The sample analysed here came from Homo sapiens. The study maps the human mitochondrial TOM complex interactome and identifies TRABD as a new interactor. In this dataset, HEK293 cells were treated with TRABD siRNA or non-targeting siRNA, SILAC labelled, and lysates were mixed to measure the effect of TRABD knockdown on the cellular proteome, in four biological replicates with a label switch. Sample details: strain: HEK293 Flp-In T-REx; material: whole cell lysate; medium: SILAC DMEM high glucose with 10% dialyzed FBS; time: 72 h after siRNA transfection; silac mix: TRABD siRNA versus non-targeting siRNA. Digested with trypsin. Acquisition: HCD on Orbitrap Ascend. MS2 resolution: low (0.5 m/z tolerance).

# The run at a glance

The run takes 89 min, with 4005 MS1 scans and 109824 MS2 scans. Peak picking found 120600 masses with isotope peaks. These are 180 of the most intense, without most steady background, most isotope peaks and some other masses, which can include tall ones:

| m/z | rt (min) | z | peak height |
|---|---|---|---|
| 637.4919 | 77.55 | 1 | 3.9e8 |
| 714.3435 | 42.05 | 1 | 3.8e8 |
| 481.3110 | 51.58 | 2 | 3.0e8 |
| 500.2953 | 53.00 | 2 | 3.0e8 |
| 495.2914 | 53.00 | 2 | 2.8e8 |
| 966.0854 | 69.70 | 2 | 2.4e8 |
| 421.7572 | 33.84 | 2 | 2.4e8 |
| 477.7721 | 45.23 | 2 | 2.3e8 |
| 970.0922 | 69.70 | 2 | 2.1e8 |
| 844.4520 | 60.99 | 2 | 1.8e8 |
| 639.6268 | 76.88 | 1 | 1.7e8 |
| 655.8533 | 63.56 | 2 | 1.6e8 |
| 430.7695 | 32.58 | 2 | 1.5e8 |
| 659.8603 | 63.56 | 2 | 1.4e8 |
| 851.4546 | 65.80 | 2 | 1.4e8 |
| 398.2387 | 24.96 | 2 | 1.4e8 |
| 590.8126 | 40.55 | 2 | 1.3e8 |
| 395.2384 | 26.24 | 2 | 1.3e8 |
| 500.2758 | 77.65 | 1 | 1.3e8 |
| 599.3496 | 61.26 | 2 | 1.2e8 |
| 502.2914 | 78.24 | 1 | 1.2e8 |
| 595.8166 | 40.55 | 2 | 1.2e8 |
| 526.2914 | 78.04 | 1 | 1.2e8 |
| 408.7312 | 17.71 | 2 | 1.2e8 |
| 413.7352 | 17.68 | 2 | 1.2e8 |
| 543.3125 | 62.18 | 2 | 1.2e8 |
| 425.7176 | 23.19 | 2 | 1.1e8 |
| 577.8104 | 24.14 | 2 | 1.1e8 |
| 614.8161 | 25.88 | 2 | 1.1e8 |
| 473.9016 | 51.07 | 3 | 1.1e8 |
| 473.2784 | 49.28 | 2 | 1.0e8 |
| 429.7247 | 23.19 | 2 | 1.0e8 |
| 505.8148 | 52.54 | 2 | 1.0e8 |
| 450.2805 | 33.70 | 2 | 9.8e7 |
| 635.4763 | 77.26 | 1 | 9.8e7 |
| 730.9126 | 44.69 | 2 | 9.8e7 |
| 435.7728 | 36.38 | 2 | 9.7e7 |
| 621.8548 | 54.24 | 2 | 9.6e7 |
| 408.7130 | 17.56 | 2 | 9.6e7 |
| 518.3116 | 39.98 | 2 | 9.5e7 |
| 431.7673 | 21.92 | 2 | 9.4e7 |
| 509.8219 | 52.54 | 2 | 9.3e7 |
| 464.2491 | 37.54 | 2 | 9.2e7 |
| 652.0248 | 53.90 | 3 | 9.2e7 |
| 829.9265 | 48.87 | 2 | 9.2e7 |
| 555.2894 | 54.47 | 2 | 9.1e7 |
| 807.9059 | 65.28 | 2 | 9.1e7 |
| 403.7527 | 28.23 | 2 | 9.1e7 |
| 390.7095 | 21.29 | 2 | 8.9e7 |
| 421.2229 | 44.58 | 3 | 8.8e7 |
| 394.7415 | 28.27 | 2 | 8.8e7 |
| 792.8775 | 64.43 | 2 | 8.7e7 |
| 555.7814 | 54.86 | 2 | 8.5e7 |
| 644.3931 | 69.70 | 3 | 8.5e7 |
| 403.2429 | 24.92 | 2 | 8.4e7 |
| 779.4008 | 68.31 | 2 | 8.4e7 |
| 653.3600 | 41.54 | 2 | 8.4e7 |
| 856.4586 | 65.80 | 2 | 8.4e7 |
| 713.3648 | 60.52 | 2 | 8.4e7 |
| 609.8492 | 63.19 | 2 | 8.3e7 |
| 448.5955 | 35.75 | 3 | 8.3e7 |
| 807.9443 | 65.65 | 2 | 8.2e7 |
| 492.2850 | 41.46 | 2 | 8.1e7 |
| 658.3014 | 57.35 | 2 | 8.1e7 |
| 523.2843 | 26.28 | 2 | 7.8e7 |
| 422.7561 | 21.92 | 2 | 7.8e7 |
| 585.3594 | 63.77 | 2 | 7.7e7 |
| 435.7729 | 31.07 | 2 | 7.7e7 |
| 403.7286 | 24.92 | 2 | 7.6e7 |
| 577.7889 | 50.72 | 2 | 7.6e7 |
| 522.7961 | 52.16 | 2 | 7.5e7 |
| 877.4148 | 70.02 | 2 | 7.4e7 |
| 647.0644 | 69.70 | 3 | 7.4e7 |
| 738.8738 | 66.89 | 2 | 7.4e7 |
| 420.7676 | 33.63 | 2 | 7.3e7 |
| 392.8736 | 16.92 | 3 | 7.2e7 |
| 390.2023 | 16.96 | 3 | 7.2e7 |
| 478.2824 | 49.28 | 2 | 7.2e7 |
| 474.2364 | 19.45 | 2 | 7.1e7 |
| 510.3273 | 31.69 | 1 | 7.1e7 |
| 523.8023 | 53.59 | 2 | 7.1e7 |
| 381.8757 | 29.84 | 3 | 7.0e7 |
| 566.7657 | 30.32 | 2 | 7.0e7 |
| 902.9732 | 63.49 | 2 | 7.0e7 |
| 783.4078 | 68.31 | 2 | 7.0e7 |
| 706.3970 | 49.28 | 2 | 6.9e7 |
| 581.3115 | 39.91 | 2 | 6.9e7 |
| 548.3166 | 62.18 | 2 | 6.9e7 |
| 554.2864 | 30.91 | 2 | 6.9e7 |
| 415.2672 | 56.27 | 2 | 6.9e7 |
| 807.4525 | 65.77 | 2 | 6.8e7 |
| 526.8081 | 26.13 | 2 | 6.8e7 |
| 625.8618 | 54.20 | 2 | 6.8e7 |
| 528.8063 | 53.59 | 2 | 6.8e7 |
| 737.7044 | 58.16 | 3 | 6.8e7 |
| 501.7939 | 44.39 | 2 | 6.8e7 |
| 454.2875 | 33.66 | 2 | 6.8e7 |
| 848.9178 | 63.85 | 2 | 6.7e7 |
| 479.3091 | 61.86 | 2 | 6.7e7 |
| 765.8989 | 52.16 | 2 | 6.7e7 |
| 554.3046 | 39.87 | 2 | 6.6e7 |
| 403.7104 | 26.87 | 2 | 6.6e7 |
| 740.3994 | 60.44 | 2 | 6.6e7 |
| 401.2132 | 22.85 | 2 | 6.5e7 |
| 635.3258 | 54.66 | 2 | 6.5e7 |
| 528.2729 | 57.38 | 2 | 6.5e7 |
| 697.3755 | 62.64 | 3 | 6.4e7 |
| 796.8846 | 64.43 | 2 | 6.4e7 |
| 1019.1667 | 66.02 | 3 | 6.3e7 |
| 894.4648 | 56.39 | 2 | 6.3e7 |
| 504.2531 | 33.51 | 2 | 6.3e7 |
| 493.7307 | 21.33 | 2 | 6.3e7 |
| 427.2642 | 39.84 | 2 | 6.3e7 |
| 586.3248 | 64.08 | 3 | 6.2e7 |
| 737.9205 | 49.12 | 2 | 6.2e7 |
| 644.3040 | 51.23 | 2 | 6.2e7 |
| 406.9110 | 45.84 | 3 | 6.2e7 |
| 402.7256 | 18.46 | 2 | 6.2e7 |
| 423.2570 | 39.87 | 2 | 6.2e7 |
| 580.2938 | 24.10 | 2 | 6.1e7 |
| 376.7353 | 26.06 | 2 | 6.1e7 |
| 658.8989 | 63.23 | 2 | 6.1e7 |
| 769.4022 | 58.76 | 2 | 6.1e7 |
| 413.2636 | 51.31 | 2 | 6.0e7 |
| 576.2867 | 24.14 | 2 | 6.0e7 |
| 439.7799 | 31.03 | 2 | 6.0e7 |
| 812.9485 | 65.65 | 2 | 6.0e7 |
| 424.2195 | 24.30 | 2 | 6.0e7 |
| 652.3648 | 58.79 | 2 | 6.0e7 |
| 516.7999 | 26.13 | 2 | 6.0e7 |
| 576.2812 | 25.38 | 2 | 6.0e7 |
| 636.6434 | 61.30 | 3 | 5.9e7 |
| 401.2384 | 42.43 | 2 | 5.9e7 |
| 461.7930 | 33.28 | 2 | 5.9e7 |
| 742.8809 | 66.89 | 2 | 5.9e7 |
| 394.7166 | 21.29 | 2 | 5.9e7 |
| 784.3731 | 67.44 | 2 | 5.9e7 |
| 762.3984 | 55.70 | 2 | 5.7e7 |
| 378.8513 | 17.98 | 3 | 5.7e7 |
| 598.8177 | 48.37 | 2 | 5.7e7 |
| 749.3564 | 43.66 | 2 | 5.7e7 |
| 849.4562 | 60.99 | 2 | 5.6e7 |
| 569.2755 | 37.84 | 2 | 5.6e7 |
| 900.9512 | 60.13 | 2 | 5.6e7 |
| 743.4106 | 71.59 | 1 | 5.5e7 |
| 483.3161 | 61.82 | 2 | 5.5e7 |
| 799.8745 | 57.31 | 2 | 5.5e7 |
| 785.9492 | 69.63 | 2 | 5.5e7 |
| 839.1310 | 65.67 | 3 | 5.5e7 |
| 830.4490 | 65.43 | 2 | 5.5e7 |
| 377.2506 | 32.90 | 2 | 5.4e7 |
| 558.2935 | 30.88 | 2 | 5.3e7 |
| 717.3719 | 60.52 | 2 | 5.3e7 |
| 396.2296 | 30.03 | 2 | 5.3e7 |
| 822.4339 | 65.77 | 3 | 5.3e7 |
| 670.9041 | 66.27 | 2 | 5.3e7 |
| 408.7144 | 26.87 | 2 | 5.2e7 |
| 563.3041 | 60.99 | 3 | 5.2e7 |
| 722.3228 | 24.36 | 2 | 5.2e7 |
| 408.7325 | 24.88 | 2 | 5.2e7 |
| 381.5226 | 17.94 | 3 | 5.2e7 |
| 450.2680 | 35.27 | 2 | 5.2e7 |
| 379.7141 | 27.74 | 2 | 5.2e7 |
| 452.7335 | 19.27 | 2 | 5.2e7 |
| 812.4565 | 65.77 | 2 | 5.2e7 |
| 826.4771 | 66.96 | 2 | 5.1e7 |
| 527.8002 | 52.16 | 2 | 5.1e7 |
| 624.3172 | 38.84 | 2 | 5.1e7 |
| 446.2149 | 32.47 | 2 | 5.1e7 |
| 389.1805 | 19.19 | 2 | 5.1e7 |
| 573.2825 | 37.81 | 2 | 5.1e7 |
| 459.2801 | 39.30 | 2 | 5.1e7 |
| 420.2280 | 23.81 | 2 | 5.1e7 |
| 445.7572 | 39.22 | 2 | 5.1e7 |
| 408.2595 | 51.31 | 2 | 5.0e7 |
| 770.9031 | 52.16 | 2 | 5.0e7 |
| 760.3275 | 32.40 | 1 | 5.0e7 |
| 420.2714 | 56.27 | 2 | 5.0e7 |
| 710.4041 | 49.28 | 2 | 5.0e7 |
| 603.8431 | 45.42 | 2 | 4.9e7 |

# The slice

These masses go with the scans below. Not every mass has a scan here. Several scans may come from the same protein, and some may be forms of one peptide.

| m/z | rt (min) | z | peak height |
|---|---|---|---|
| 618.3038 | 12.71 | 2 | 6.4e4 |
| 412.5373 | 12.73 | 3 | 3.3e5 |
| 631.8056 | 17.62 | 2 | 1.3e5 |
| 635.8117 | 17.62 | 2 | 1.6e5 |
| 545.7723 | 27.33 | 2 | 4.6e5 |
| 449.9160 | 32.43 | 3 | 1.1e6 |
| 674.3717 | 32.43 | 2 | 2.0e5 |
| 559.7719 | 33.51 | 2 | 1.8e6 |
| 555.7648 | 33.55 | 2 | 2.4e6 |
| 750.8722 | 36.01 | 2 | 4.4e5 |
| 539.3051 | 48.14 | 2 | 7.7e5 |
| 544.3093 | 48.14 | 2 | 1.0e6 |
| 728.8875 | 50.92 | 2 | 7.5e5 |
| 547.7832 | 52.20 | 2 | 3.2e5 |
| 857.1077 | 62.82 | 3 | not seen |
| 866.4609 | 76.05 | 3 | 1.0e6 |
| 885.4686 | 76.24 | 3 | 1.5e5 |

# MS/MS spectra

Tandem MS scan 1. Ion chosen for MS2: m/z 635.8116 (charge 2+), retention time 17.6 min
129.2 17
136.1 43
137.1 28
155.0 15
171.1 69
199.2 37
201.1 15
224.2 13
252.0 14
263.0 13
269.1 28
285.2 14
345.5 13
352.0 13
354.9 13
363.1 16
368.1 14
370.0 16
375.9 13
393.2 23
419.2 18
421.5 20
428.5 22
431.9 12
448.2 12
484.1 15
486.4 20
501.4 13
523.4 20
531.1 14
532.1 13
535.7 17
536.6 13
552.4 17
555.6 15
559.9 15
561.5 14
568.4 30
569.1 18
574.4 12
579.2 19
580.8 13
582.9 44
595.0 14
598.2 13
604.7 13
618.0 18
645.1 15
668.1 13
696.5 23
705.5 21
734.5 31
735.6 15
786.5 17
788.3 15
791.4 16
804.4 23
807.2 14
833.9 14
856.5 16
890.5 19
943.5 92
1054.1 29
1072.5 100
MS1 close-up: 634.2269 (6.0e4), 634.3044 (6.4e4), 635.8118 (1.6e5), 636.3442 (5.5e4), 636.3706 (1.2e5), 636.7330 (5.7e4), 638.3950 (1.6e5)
Best match: VVESC(cam)QAEVNK(+8)
Certainty: 99%
From: BRISC complex subunit Abraxas 2 (ABRAXAS2, Q15018)
Assigned peaks: y2 (269.1) | y5 (568.4) | y6 (696.5) | y7 (856.5) | y8 (943.5) | y9 (1072.5) | b2 (199.2) | a2 (171.1)

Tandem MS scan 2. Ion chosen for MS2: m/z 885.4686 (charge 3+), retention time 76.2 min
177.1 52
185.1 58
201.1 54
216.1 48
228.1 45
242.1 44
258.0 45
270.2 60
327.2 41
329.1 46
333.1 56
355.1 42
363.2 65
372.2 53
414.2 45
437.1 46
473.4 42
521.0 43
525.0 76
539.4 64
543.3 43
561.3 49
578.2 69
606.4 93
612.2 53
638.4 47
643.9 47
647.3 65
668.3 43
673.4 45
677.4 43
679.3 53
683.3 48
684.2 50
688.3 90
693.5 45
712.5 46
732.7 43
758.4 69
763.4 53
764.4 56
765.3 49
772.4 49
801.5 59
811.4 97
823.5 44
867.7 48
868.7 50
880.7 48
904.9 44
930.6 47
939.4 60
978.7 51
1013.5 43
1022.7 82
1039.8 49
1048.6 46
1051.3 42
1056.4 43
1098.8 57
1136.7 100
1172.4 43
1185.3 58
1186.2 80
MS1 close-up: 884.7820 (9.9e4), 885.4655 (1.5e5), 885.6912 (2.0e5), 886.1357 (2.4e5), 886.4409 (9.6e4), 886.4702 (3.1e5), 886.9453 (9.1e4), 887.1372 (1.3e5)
Best match: (cam)-AQHIVPC(cam)TISQLLSATLVDEVFR
Certainty: 25%
Competing matches: AQH(cam)IVPC(cam)TISQLLSATLVDEVFR (10%); another sequence or form (65%)
From: Replication protein A 32 kDa subunit (RPA2, P15927), if the peptide is right
Assigned peaks (best match): y6 (764.4) | y8 (978.7) | y10 (1136.7) | b5 (606.4) | b9^2+ (539.4)

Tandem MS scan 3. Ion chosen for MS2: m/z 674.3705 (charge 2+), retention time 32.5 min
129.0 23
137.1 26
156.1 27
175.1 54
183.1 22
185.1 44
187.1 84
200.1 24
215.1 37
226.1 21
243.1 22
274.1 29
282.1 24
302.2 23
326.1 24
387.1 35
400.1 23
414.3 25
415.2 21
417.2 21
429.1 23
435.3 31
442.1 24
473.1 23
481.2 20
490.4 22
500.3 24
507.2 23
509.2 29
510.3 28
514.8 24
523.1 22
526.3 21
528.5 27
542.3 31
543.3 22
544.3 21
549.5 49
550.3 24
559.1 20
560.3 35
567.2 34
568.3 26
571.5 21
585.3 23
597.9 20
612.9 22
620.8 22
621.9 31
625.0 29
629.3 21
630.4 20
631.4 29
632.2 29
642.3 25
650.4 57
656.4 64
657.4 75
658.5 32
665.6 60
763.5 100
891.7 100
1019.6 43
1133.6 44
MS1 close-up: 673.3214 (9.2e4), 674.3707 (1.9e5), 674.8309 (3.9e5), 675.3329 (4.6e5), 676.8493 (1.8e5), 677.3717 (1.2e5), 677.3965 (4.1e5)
Best match: TLNQQLTNHIR(+10)
Certainty: 99%
From: Dynamin-2 (DNM2, P50570)
Assigned peaks: y1 (185.1) | y3 (435.3) | y4 (549.5) | y5 (650.4) | y5^2+ (326.1) | y6 (763.5) | y7 (891.7) | y8 (1019.6) | y9 (1133.6) | b2 (215.1) | b5 (585.3) | y3-18 (417.2) | a2 (187.1) | y9^2+ or b5-18 (567.2) | precursor-18^2+ (665.6)

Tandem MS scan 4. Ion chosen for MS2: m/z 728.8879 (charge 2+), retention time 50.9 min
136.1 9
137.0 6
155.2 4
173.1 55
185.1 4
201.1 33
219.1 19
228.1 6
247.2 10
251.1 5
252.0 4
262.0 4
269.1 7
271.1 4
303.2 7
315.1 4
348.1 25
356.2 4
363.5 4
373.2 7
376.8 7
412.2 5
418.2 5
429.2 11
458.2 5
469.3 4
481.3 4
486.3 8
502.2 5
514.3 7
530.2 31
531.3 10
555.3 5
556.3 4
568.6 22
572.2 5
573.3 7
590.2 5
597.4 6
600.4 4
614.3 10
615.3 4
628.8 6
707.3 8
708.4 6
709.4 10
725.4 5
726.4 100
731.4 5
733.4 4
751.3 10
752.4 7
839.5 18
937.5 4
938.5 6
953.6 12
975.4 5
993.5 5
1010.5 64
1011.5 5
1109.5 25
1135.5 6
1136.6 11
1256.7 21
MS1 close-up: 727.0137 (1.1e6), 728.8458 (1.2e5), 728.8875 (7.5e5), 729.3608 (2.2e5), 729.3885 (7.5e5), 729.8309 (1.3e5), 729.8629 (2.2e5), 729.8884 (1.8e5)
Best match: TVFVGNLPVTC(cam)NK(+8)
Certainty: 99%
From: RNA-binding protein 34 (RBM34, P42696)
Assigned peaks: y1 (155.2) | y2 (269.1) | y3 (429.2) | y4 (530.2) | y6 (726.4) | y7 (839.5) | y8 (953.6) | y9 (1010.5) | y10 (1109.5) | y10^2+ (555.3) | y11 (1256.7) | y11^2+ (628.8) | b2 (201.1) | b3 (348.1) | b7 (731.4) | y2-18 (251.1) | y3-17 (412.2) | y6-17 (709.4) | y9-17 (993.5) | b5-18 (486.3) | b6-18 (600.4) | a2 (173.1) | y4 M+1 (531.3)

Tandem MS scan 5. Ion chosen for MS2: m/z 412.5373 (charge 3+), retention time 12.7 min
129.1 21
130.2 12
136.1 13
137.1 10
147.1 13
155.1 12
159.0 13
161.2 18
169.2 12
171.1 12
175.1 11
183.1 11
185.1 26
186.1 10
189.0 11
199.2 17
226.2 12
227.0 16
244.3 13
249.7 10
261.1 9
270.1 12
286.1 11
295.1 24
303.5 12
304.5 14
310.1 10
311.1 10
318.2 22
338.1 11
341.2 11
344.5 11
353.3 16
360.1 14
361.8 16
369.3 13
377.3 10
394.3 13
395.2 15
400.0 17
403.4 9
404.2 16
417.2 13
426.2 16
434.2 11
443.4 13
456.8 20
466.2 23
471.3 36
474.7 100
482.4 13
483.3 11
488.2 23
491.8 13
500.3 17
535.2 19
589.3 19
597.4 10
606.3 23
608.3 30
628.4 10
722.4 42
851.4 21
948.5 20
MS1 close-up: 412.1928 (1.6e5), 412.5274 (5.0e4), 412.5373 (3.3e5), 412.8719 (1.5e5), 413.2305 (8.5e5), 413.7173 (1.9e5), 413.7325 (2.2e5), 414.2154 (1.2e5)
Best match: TSVPENHAQSR(+10)
Certainty: 99%
From: Serine/arginine repetitive matrix protein 2 (SRRM2, Q9UQ35)
Assigned peaks: y1 (185.1) | y4 (471.3) | y5 (608.3) | y6 (722.4) | y6^2+ (361.8) | y7 (851.4) | y7^2+ (426.2) | y8 (948.5) | y8^2+ (474.7) | b2 (189.0) | b6 (628.4) | b2-18 (171.1)

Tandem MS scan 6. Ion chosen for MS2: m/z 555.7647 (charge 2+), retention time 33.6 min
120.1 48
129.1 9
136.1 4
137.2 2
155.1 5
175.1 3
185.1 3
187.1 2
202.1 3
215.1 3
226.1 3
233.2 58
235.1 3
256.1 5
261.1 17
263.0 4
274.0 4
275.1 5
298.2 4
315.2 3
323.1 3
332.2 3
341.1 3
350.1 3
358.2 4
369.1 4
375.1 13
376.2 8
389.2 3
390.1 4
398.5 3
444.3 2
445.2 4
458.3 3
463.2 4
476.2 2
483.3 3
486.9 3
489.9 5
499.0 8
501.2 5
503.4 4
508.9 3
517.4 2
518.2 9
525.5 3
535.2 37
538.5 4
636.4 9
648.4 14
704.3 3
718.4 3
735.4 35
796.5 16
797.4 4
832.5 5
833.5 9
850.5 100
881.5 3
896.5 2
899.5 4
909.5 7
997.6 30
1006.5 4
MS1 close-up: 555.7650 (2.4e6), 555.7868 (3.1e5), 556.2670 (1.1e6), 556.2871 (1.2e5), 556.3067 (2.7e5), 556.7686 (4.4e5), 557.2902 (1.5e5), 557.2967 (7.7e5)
Best match: LFDSIC(cam)NNK
Certainty: 99%
From: Guanine nucleotide-binding protein G(i) subunit alpha-3 (GNAI3, P08754) (or a close relative)
Assigned peaks: y3 (375.1) | y4 (535.2) | y5 (648.4) | y6 (735.4) | y7 (850.5) | y8 (997.6) | b4 (463.2) | y1-18 (129.1) | y4-17 (518.2) | b4-18 (445.2) | a2 (233.2) | y2 or b2 (261.1) | b7-17 or y7-17 (833.5) | imm. F (120.1)

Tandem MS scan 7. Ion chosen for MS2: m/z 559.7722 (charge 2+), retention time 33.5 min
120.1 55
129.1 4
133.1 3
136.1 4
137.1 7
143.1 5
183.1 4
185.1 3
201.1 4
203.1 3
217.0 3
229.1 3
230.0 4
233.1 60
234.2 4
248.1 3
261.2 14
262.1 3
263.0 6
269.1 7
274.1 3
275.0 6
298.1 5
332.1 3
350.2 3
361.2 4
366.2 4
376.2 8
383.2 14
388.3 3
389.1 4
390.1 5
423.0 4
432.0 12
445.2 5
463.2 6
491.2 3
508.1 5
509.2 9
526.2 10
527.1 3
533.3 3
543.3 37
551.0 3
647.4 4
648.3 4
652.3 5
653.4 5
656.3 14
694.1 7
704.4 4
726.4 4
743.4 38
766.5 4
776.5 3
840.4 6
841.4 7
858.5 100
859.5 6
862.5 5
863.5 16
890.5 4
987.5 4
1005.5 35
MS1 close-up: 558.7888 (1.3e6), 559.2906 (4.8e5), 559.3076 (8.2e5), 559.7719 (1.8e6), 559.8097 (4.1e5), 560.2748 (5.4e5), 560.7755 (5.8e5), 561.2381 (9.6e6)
Relative to scan 6, the neutral mass is about 8.02 Da heavier. Shared peaks include that scan's b4. Moved by the same mass: scan 6's y3 to 383.2, y4 to 543.3, y5 to 656.3, y6 to 743.4, y7 to 858.5.
Best match: LFDSIC(cam)NNK(+8)
Certainty: 99%
From: Guanine nucleotide-binding protein G(i) subunit alpha-3 (GNAI3, P08754) (or a close relative)
Assigned peaks: y2 (269.1) | y3 (383.2) | y4 (543.3) | y5 (656.3) | y6 (743.4) | y7 (858.5) | y8 (1005.5) | b2 (261.2) | b3 (376.2) | b4 (463.2) | y1-18 (137.1) | y3-17 (366.2) | y4-17 (526.2) | y6-17 (726.4) | y7-18 (840.4) | y7-17 (841.4) | y8-18 (987.5) | b4-18 (445.2) | a2 (233.1) | imm. F (120.1) | y4-17 M+1 (527.1) | y7 M+1 (859.5)

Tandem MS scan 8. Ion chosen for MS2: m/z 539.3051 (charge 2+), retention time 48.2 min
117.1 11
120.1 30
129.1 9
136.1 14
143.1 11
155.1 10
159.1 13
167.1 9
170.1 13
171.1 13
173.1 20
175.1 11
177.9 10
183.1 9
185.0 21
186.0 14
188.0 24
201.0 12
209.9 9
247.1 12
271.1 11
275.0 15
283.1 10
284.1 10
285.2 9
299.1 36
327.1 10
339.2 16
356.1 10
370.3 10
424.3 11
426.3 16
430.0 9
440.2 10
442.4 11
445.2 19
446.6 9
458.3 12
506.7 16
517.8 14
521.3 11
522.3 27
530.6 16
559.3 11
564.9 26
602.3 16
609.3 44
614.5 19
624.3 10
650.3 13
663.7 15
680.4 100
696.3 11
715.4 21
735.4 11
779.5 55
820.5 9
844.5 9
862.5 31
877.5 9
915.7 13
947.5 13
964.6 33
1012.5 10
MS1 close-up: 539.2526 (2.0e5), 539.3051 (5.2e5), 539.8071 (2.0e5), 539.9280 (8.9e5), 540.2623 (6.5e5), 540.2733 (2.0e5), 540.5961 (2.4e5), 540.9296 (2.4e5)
Best match: LGQVASSLFR
Certainty: 99%
From: RNA-binding protein 34 (RBM34, P42696)
Assigned peaks: y1 (175.1) | y4 (522.3) | y5 (609.3) | y6 (680.4) | y7 (779.5) | y9 (964.6) | b2 (171.1) | b3 (299.1) | a2 (143.1) | a3 (271.1) | a4 (370.3) | precursor-18^2+ (530.6) | imm. F (120.1)

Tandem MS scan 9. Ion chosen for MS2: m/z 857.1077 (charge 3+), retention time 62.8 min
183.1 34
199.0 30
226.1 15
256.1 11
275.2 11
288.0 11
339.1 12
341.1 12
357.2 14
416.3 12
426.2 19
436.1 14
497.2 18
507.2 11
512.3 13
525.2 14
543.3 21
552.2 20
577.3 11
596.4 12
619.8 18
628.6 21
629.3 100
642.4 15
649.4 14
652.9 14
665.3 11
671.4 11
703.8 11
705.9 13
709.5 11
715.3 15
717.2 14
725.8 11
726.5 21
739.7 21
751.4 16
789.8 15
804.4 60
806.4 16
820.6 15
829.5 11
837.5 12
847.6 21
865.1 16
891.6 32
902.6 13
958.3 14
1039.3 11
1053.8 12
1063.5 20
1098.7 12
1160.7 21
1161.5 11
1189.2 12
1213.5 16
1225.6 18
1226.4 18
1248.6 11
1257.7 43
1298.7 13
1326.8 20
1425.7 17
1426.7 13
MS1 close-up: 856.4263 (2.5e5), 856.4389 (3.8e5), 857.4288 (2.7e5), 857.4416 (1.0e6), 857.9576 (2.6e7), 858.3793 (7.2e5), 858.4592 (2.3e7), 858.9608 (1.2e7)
Best match: TPAALAALSLTGSGTPPTAANYPSSSR(+10)
Certainty: 99%
From: Serine/arginine repetitive matrix protein 2 (SRRM2, Q9UQ35)
Assigned peaks: y5 (543.3) | y7 (820.6) | y8 (891.6) | y10 (1063.5) | y11 (1160.7) | y12 (1257.7) | y12^2+ (629.3) | b2 (199.0) | b4 (341.1) | b6 (525.2) | b7 (596.4) | b8 (709.5) | b16^2+ (705.9) | b18^2+ (804.4) | b23-18^2+ (1053.8) | y11 M+1 (1161.5)

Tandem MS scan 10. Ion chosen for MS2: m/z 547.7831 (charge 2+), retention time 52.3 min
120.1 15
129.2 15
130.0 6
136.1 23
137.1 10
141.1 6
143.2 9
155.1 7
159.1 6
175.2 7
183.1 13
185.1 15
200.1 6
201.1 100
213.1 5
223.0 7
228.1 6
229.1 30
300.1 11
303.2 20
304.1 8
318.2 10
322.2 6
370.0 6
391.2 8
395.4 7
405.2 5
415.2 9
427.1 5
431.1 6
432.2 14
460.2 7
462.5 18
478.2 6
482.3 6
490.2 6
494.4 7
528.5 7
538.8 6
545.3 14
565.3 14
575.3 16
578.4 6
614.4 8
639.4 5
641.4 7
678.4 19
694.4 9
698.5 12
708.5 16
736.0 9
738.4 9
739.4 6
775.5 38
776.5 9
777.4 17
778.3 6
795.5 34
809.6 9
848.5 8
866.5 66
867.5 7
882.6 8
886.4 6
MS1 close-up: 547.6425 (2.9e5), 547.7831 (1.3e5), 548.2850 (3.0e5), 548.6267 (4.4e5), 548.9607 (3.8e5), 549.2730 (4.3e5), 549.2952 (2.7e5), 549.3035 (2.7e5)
Best match: DLASYLNYK(+8)
Certainty: 99%
From: Transmembrane protein 214 (TMEM214, Q6NUQ4)
Assigned peaks: y1 (155.1) | y2 (318.2) | y3 (432.2) | y4 (545.3) | y5 (708.5) | y6 (795.5) | y7 (866.5) | b2 (229.1) | b3 (300.1) | b7 (777.4) | y3-17 (415.2) | y7-18 (848.5) | a2 (201.1) | precursor-18^2+ (538.8) | imm. Y (136.1) | y7 M+1 (867.5)

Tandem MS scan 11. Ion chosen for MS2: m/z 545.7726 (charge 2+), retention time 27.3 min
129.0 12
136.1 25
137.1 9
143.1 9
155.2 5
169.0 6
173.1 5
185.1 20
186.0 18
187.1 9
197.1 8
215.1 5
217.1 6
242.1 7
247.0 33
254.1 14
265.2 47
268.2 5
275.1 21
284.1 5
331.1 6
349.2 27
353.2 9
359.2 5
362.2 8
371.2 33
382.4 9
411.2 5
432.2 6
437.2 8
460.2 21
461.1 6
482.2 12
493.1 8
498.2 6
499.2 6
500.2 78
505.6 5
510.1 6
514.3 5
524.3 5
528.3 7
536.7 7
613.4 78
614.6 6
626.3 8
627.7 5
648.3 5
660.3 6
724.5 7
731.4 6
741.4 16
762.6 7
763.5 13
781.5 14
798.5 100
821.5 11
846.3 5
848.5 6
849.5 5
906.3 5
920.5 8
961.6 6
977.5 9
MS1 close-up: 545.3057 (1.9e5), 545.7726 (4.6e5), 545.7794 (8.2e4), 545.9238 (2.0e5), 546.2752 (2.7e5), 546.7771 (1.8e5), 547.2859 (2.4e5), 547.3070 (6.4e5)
Best match: EYGQIESVR(+10)
Certainty: 99%
From: RNA-binding protein 34 (RBM34, P42696)
Assigned peaks: y1 (185.1) | y2 (284.1) | y3 (371.2) | y4 (500.2) | y5 (613.4) | y6 (741.4) | y7 (798.5) | y8 (961.6) | b8 (906.3) | y3-18 (353.2) | y4-18 (482.2) | y7-17 (781.5) | b2-18 (275.1) | b4-18 (460.2) | a2 (265.2) | imm. Y (136.1) | y5 M+1 (614.6)

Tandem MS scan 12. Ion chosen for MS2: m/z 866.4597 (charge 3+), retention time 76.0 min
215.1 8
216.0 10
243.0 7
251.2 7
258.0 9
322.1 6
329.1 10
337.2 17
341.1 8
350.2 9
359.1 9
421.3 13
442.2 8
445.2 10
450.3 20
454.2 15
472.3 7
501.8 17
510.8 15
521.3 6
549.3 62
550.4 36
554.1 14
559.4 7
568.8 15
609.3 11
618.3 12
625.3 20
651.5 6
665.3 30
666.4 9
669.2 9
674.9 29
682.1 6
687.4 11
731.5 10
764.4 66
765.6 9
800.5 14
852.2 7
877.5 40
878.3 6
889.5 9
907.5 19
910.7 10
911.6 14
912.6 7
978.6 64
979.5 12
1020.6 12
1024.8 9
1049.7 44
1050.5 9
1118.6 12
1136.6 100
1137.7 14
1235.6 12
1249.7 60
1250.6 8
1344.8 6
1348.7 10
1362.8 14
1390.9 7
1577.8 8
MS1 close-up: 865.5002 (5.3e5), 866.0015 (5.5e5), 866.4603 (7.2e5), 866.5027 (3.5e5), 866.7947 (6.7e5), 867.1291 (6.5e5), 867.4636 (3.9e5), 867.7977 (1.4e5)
Best match: AQHIVPC(cam)TISQLLSATLVDEVFR
Certainty: 99%
From: Replication protein A 32 kDa subunit (RPA2, P15927)
Assigned peaks: y2 (322.1) | y3 (421.3) | y4 (550.4) | y5 (665.3) | y6 (764.4) | y7 (877.5) | y8 (978.6) | y9 (1049.7) | y10 (1136.6) | y10^2+ (568.8) | y11 (1249.7) | y11^2+ (625.3) | y12 (1362.8) | y12^2+ (682.1) | y14 (1577.8) | y21^3+ (800.5) | b3 (337.2) | b4 (450.3) | b5 (549.3) | b8 (907.5) | b8^2+ (454.2) | b9 (1020.6) | b9^2+ (510.8) | b11 (1235.6) | b11^2+ (618.3) | b12 (1348.7) | b12^2+ (674.9) | b13^2+ (731.5) | b19^2+ (1024.8) | y10-18 (1118.6) | y12-18 (1344.8) | b8-18 (889.5) | b11-18^2+ (609.3) | b16-18^2+ (852.2) | a5 (521.3) | y5 M+1 (666.4) | y6 M+1 (765.6) | y8 M+1 (979.5) | y9 M+1 (1050.5) | y10 M+1 (1137.7) | y11 M+1 (1250.6)

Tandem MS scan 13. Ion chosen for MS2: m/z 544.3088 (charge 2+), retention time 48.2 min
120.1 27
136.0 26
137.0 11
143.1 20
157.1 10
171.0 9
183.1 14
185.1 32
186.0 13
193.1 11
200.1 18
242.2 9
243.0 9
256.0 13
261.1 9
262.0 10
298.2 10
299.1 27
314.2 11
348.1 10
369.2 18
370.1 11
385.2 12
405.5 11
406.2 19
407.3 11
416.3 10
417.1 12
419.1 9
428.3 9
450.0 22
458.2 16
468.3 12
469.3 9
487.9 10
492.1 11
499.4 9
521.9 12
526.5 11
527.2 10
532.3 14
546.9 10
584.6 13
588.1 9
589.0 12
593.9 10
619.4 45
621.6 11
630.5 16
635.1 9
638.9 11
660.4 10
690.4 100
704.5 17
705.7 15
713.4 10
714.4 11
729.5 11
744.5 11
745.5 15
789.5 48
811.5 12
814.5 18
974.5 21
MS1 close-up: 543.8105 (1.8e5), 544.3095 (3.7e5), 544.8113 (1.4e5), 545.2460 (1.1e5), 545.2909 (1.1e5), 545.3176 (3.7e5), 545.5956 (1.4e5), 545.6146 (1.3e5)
Compared with scan 8, this peptide measures about 10.01 Da heavier. The peaks in common include scan 8's b2 and b3. Moved by the same mass: scan 8's y1 to 185.1, y4 to 532.3, y5 to 619.4, y6 to 690.4, y7 to 789.5.
Best match: LGQVASSLFR(+10)
Certainty: 99%
From: RNA-binding protein 34 (RBM34, P42696)
Assigned peaks: y1 (185.1) | y4 (532.3) | y5 (619.4) | y6 (690.4) | y7 (789.5) | y9 (974.5) | y9^2+ (487.9) | b2 (171.0) | b3 (299.1) | y2-18 (314.2) | a2 (143.1) | imm. F (120.1)

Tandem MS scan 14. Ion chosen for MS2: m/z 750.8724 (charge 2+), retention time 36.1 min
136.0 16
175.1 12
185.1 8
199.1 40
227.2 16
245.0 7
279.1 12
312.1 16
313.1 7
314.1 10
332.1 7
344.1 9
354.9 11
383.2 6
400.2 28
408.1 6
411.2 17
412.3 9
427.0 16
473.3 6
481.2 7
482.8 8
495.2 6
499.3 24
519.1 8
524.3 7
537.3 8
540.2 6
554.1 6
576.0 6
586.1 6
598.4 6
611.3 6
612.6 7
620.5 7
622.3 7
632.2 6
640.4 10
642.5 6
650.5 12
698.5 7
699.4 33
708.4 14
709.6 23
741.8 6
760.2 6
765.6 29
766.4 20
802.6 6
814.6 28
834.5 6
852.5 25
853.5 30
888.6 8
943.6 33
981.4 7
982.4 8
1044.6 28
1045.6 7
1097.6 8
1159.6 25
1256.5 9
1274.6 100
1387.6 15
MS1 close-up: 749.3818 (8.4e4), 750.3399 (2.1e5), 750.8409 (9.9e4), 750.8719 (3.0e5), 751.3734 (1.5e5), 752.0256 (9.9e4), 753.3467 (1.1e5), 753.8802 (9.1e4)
Best match: ILDDTEDTVVSQR(+10)
Certainty: 99%
From: RNA-binding protein 34 (RBM34, P42696)
Assigned peaks: y1 (185.1) | y3 (400.2) | y4 (499.3) | y5 (598.4) | y6 (699.4) | y7 (814.6) | y8 (943.6) | y9 (1044.6) | y10 (1159.6) | y11 (1274.6) | y12 (1387.6) | b2 (227.2) | y3-17 (383.2) | y11-18 (1256.5) | b5-18 (540.2) | a2 (199.1) | precursor-18^2+ (741.8) | y9 M+1 (1045.6)

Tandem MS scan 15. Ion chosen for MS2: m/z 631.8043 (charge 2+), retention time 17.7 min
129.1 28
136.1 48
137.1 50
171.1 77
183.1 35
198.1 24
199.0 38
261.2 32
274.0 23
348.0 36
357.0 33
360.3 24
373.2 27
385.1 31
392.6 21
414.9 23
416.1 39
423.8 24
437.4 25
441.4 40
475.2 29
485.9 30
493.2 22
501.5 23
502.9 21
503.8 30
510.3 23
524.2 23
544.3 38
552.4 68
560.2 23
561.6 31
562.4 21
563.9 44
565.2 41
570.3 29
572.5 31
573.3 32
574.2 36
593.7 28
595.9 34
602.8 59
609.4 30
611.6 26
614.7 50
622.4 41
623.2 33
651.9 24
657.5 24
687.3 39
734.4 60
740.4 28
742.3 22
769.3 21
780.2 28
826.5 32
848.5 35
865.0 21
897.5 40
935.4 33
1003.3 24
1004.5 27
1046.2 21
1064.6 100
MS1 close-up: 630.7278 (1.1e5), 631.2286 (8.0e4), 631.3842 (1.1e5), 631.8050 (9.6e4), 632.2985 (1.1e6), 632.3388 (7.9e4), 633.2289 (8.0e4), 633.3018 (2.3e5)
Compared with scan 1, the neutral mass is about 8.01 Da lighter. Recurring here: scan 1's b2. Shifted by that mass: that scan's y2 to 261.2, y5 to 560.2, y7 to 848.5, y8 to 935.4, y9 to 1064.6.
Best match: VVESC(cam)QAEVNK
Certainty: 98%
From: BRISC complex subunit Abraxas 2 (ABRAXAS2, Q15018)
Assigned peaks: y2 (261.2) | y3 (360.3) | y5 (560.2) | y7 (848.5) | y8 (935.4) | y9 (1064.6) | b2 (199.0) | y1-18 (129.1) | a2 (171.1)

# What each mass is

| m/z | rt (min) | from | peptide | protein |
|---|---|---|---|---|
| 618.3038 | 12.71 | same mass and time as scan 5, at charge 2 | TSVPENHAQSR(+10) | SRRM2 |
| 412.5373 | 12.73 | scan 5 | TSVPENHAQSR(+10) | SRRM2 |
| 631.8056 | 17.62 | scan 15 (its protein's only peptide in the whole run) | VVESC(cam)QAEVNK | ABRAXAS2 (rests on one peptide) |
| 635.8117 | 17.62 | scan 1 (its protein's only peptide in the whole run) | VVESC(cam)QAEVNK(+8) | ABRAXAS2 (rests on one peptide) |
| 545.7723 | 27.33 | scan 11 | EYGQIESVR(+10) | RBM34 |
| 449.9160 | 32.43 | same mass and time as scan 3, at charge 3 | TLNQQLTNHIR(+10) | DNM2 |
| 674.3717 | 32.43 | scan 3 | TLNQQLTNHIR(+10) | DNM2 |
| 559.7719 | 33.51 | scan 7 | LFDSIC(cam)NNK(+8) | GNAI3 (or a close relative) |
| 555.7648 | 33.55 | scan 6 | LFDSIC(cam)NNK | GNAI3 (or a close relative) |
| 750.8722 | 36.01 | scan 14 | ILDDTEDTVVSQR(+10) | RBM34 |
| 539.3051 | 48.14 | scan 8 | LGQVASSLFR | RBM34 |
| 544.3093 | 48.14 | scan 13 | LGQVASSLFR(+10) | RBM34 |
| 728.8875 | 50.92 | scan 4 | TVFVGNLPVTC(cam)NK(+8) | RBM34 |
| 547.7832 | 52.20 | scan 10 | DLASYLNYK(+8) | TMEM214 |
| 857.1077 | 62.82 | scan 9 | TPAALAALSLTGSGTPPTAANYPSSSR(+10) | SRRM2 |
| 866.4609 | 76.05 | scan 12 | AQHIVPC(cam)TISQLLSATLVDEVFR | RPA2 |
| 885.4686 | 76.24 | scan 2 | (cam)-AQHIVPC(cam)TISQLLSATLVDEVFR (only a guess) | RPA2, if the peptide is right |

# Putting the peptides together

- Scans 4, 8, 11, 13 and 14: 4 peptides of RNA-binding protein 34 (RBM34, P42696). These scans cover residues 35-44, 157-169, 186-198 and 207-215 of its 430 residues.
- Scans 5 and 9: 2 peptides of Serine/arginine repetitive matrix protein 2 (SRRM2, Q9UQ35). These scans cover residues 2170-2180 and 2302-2328 of its 2752 residues.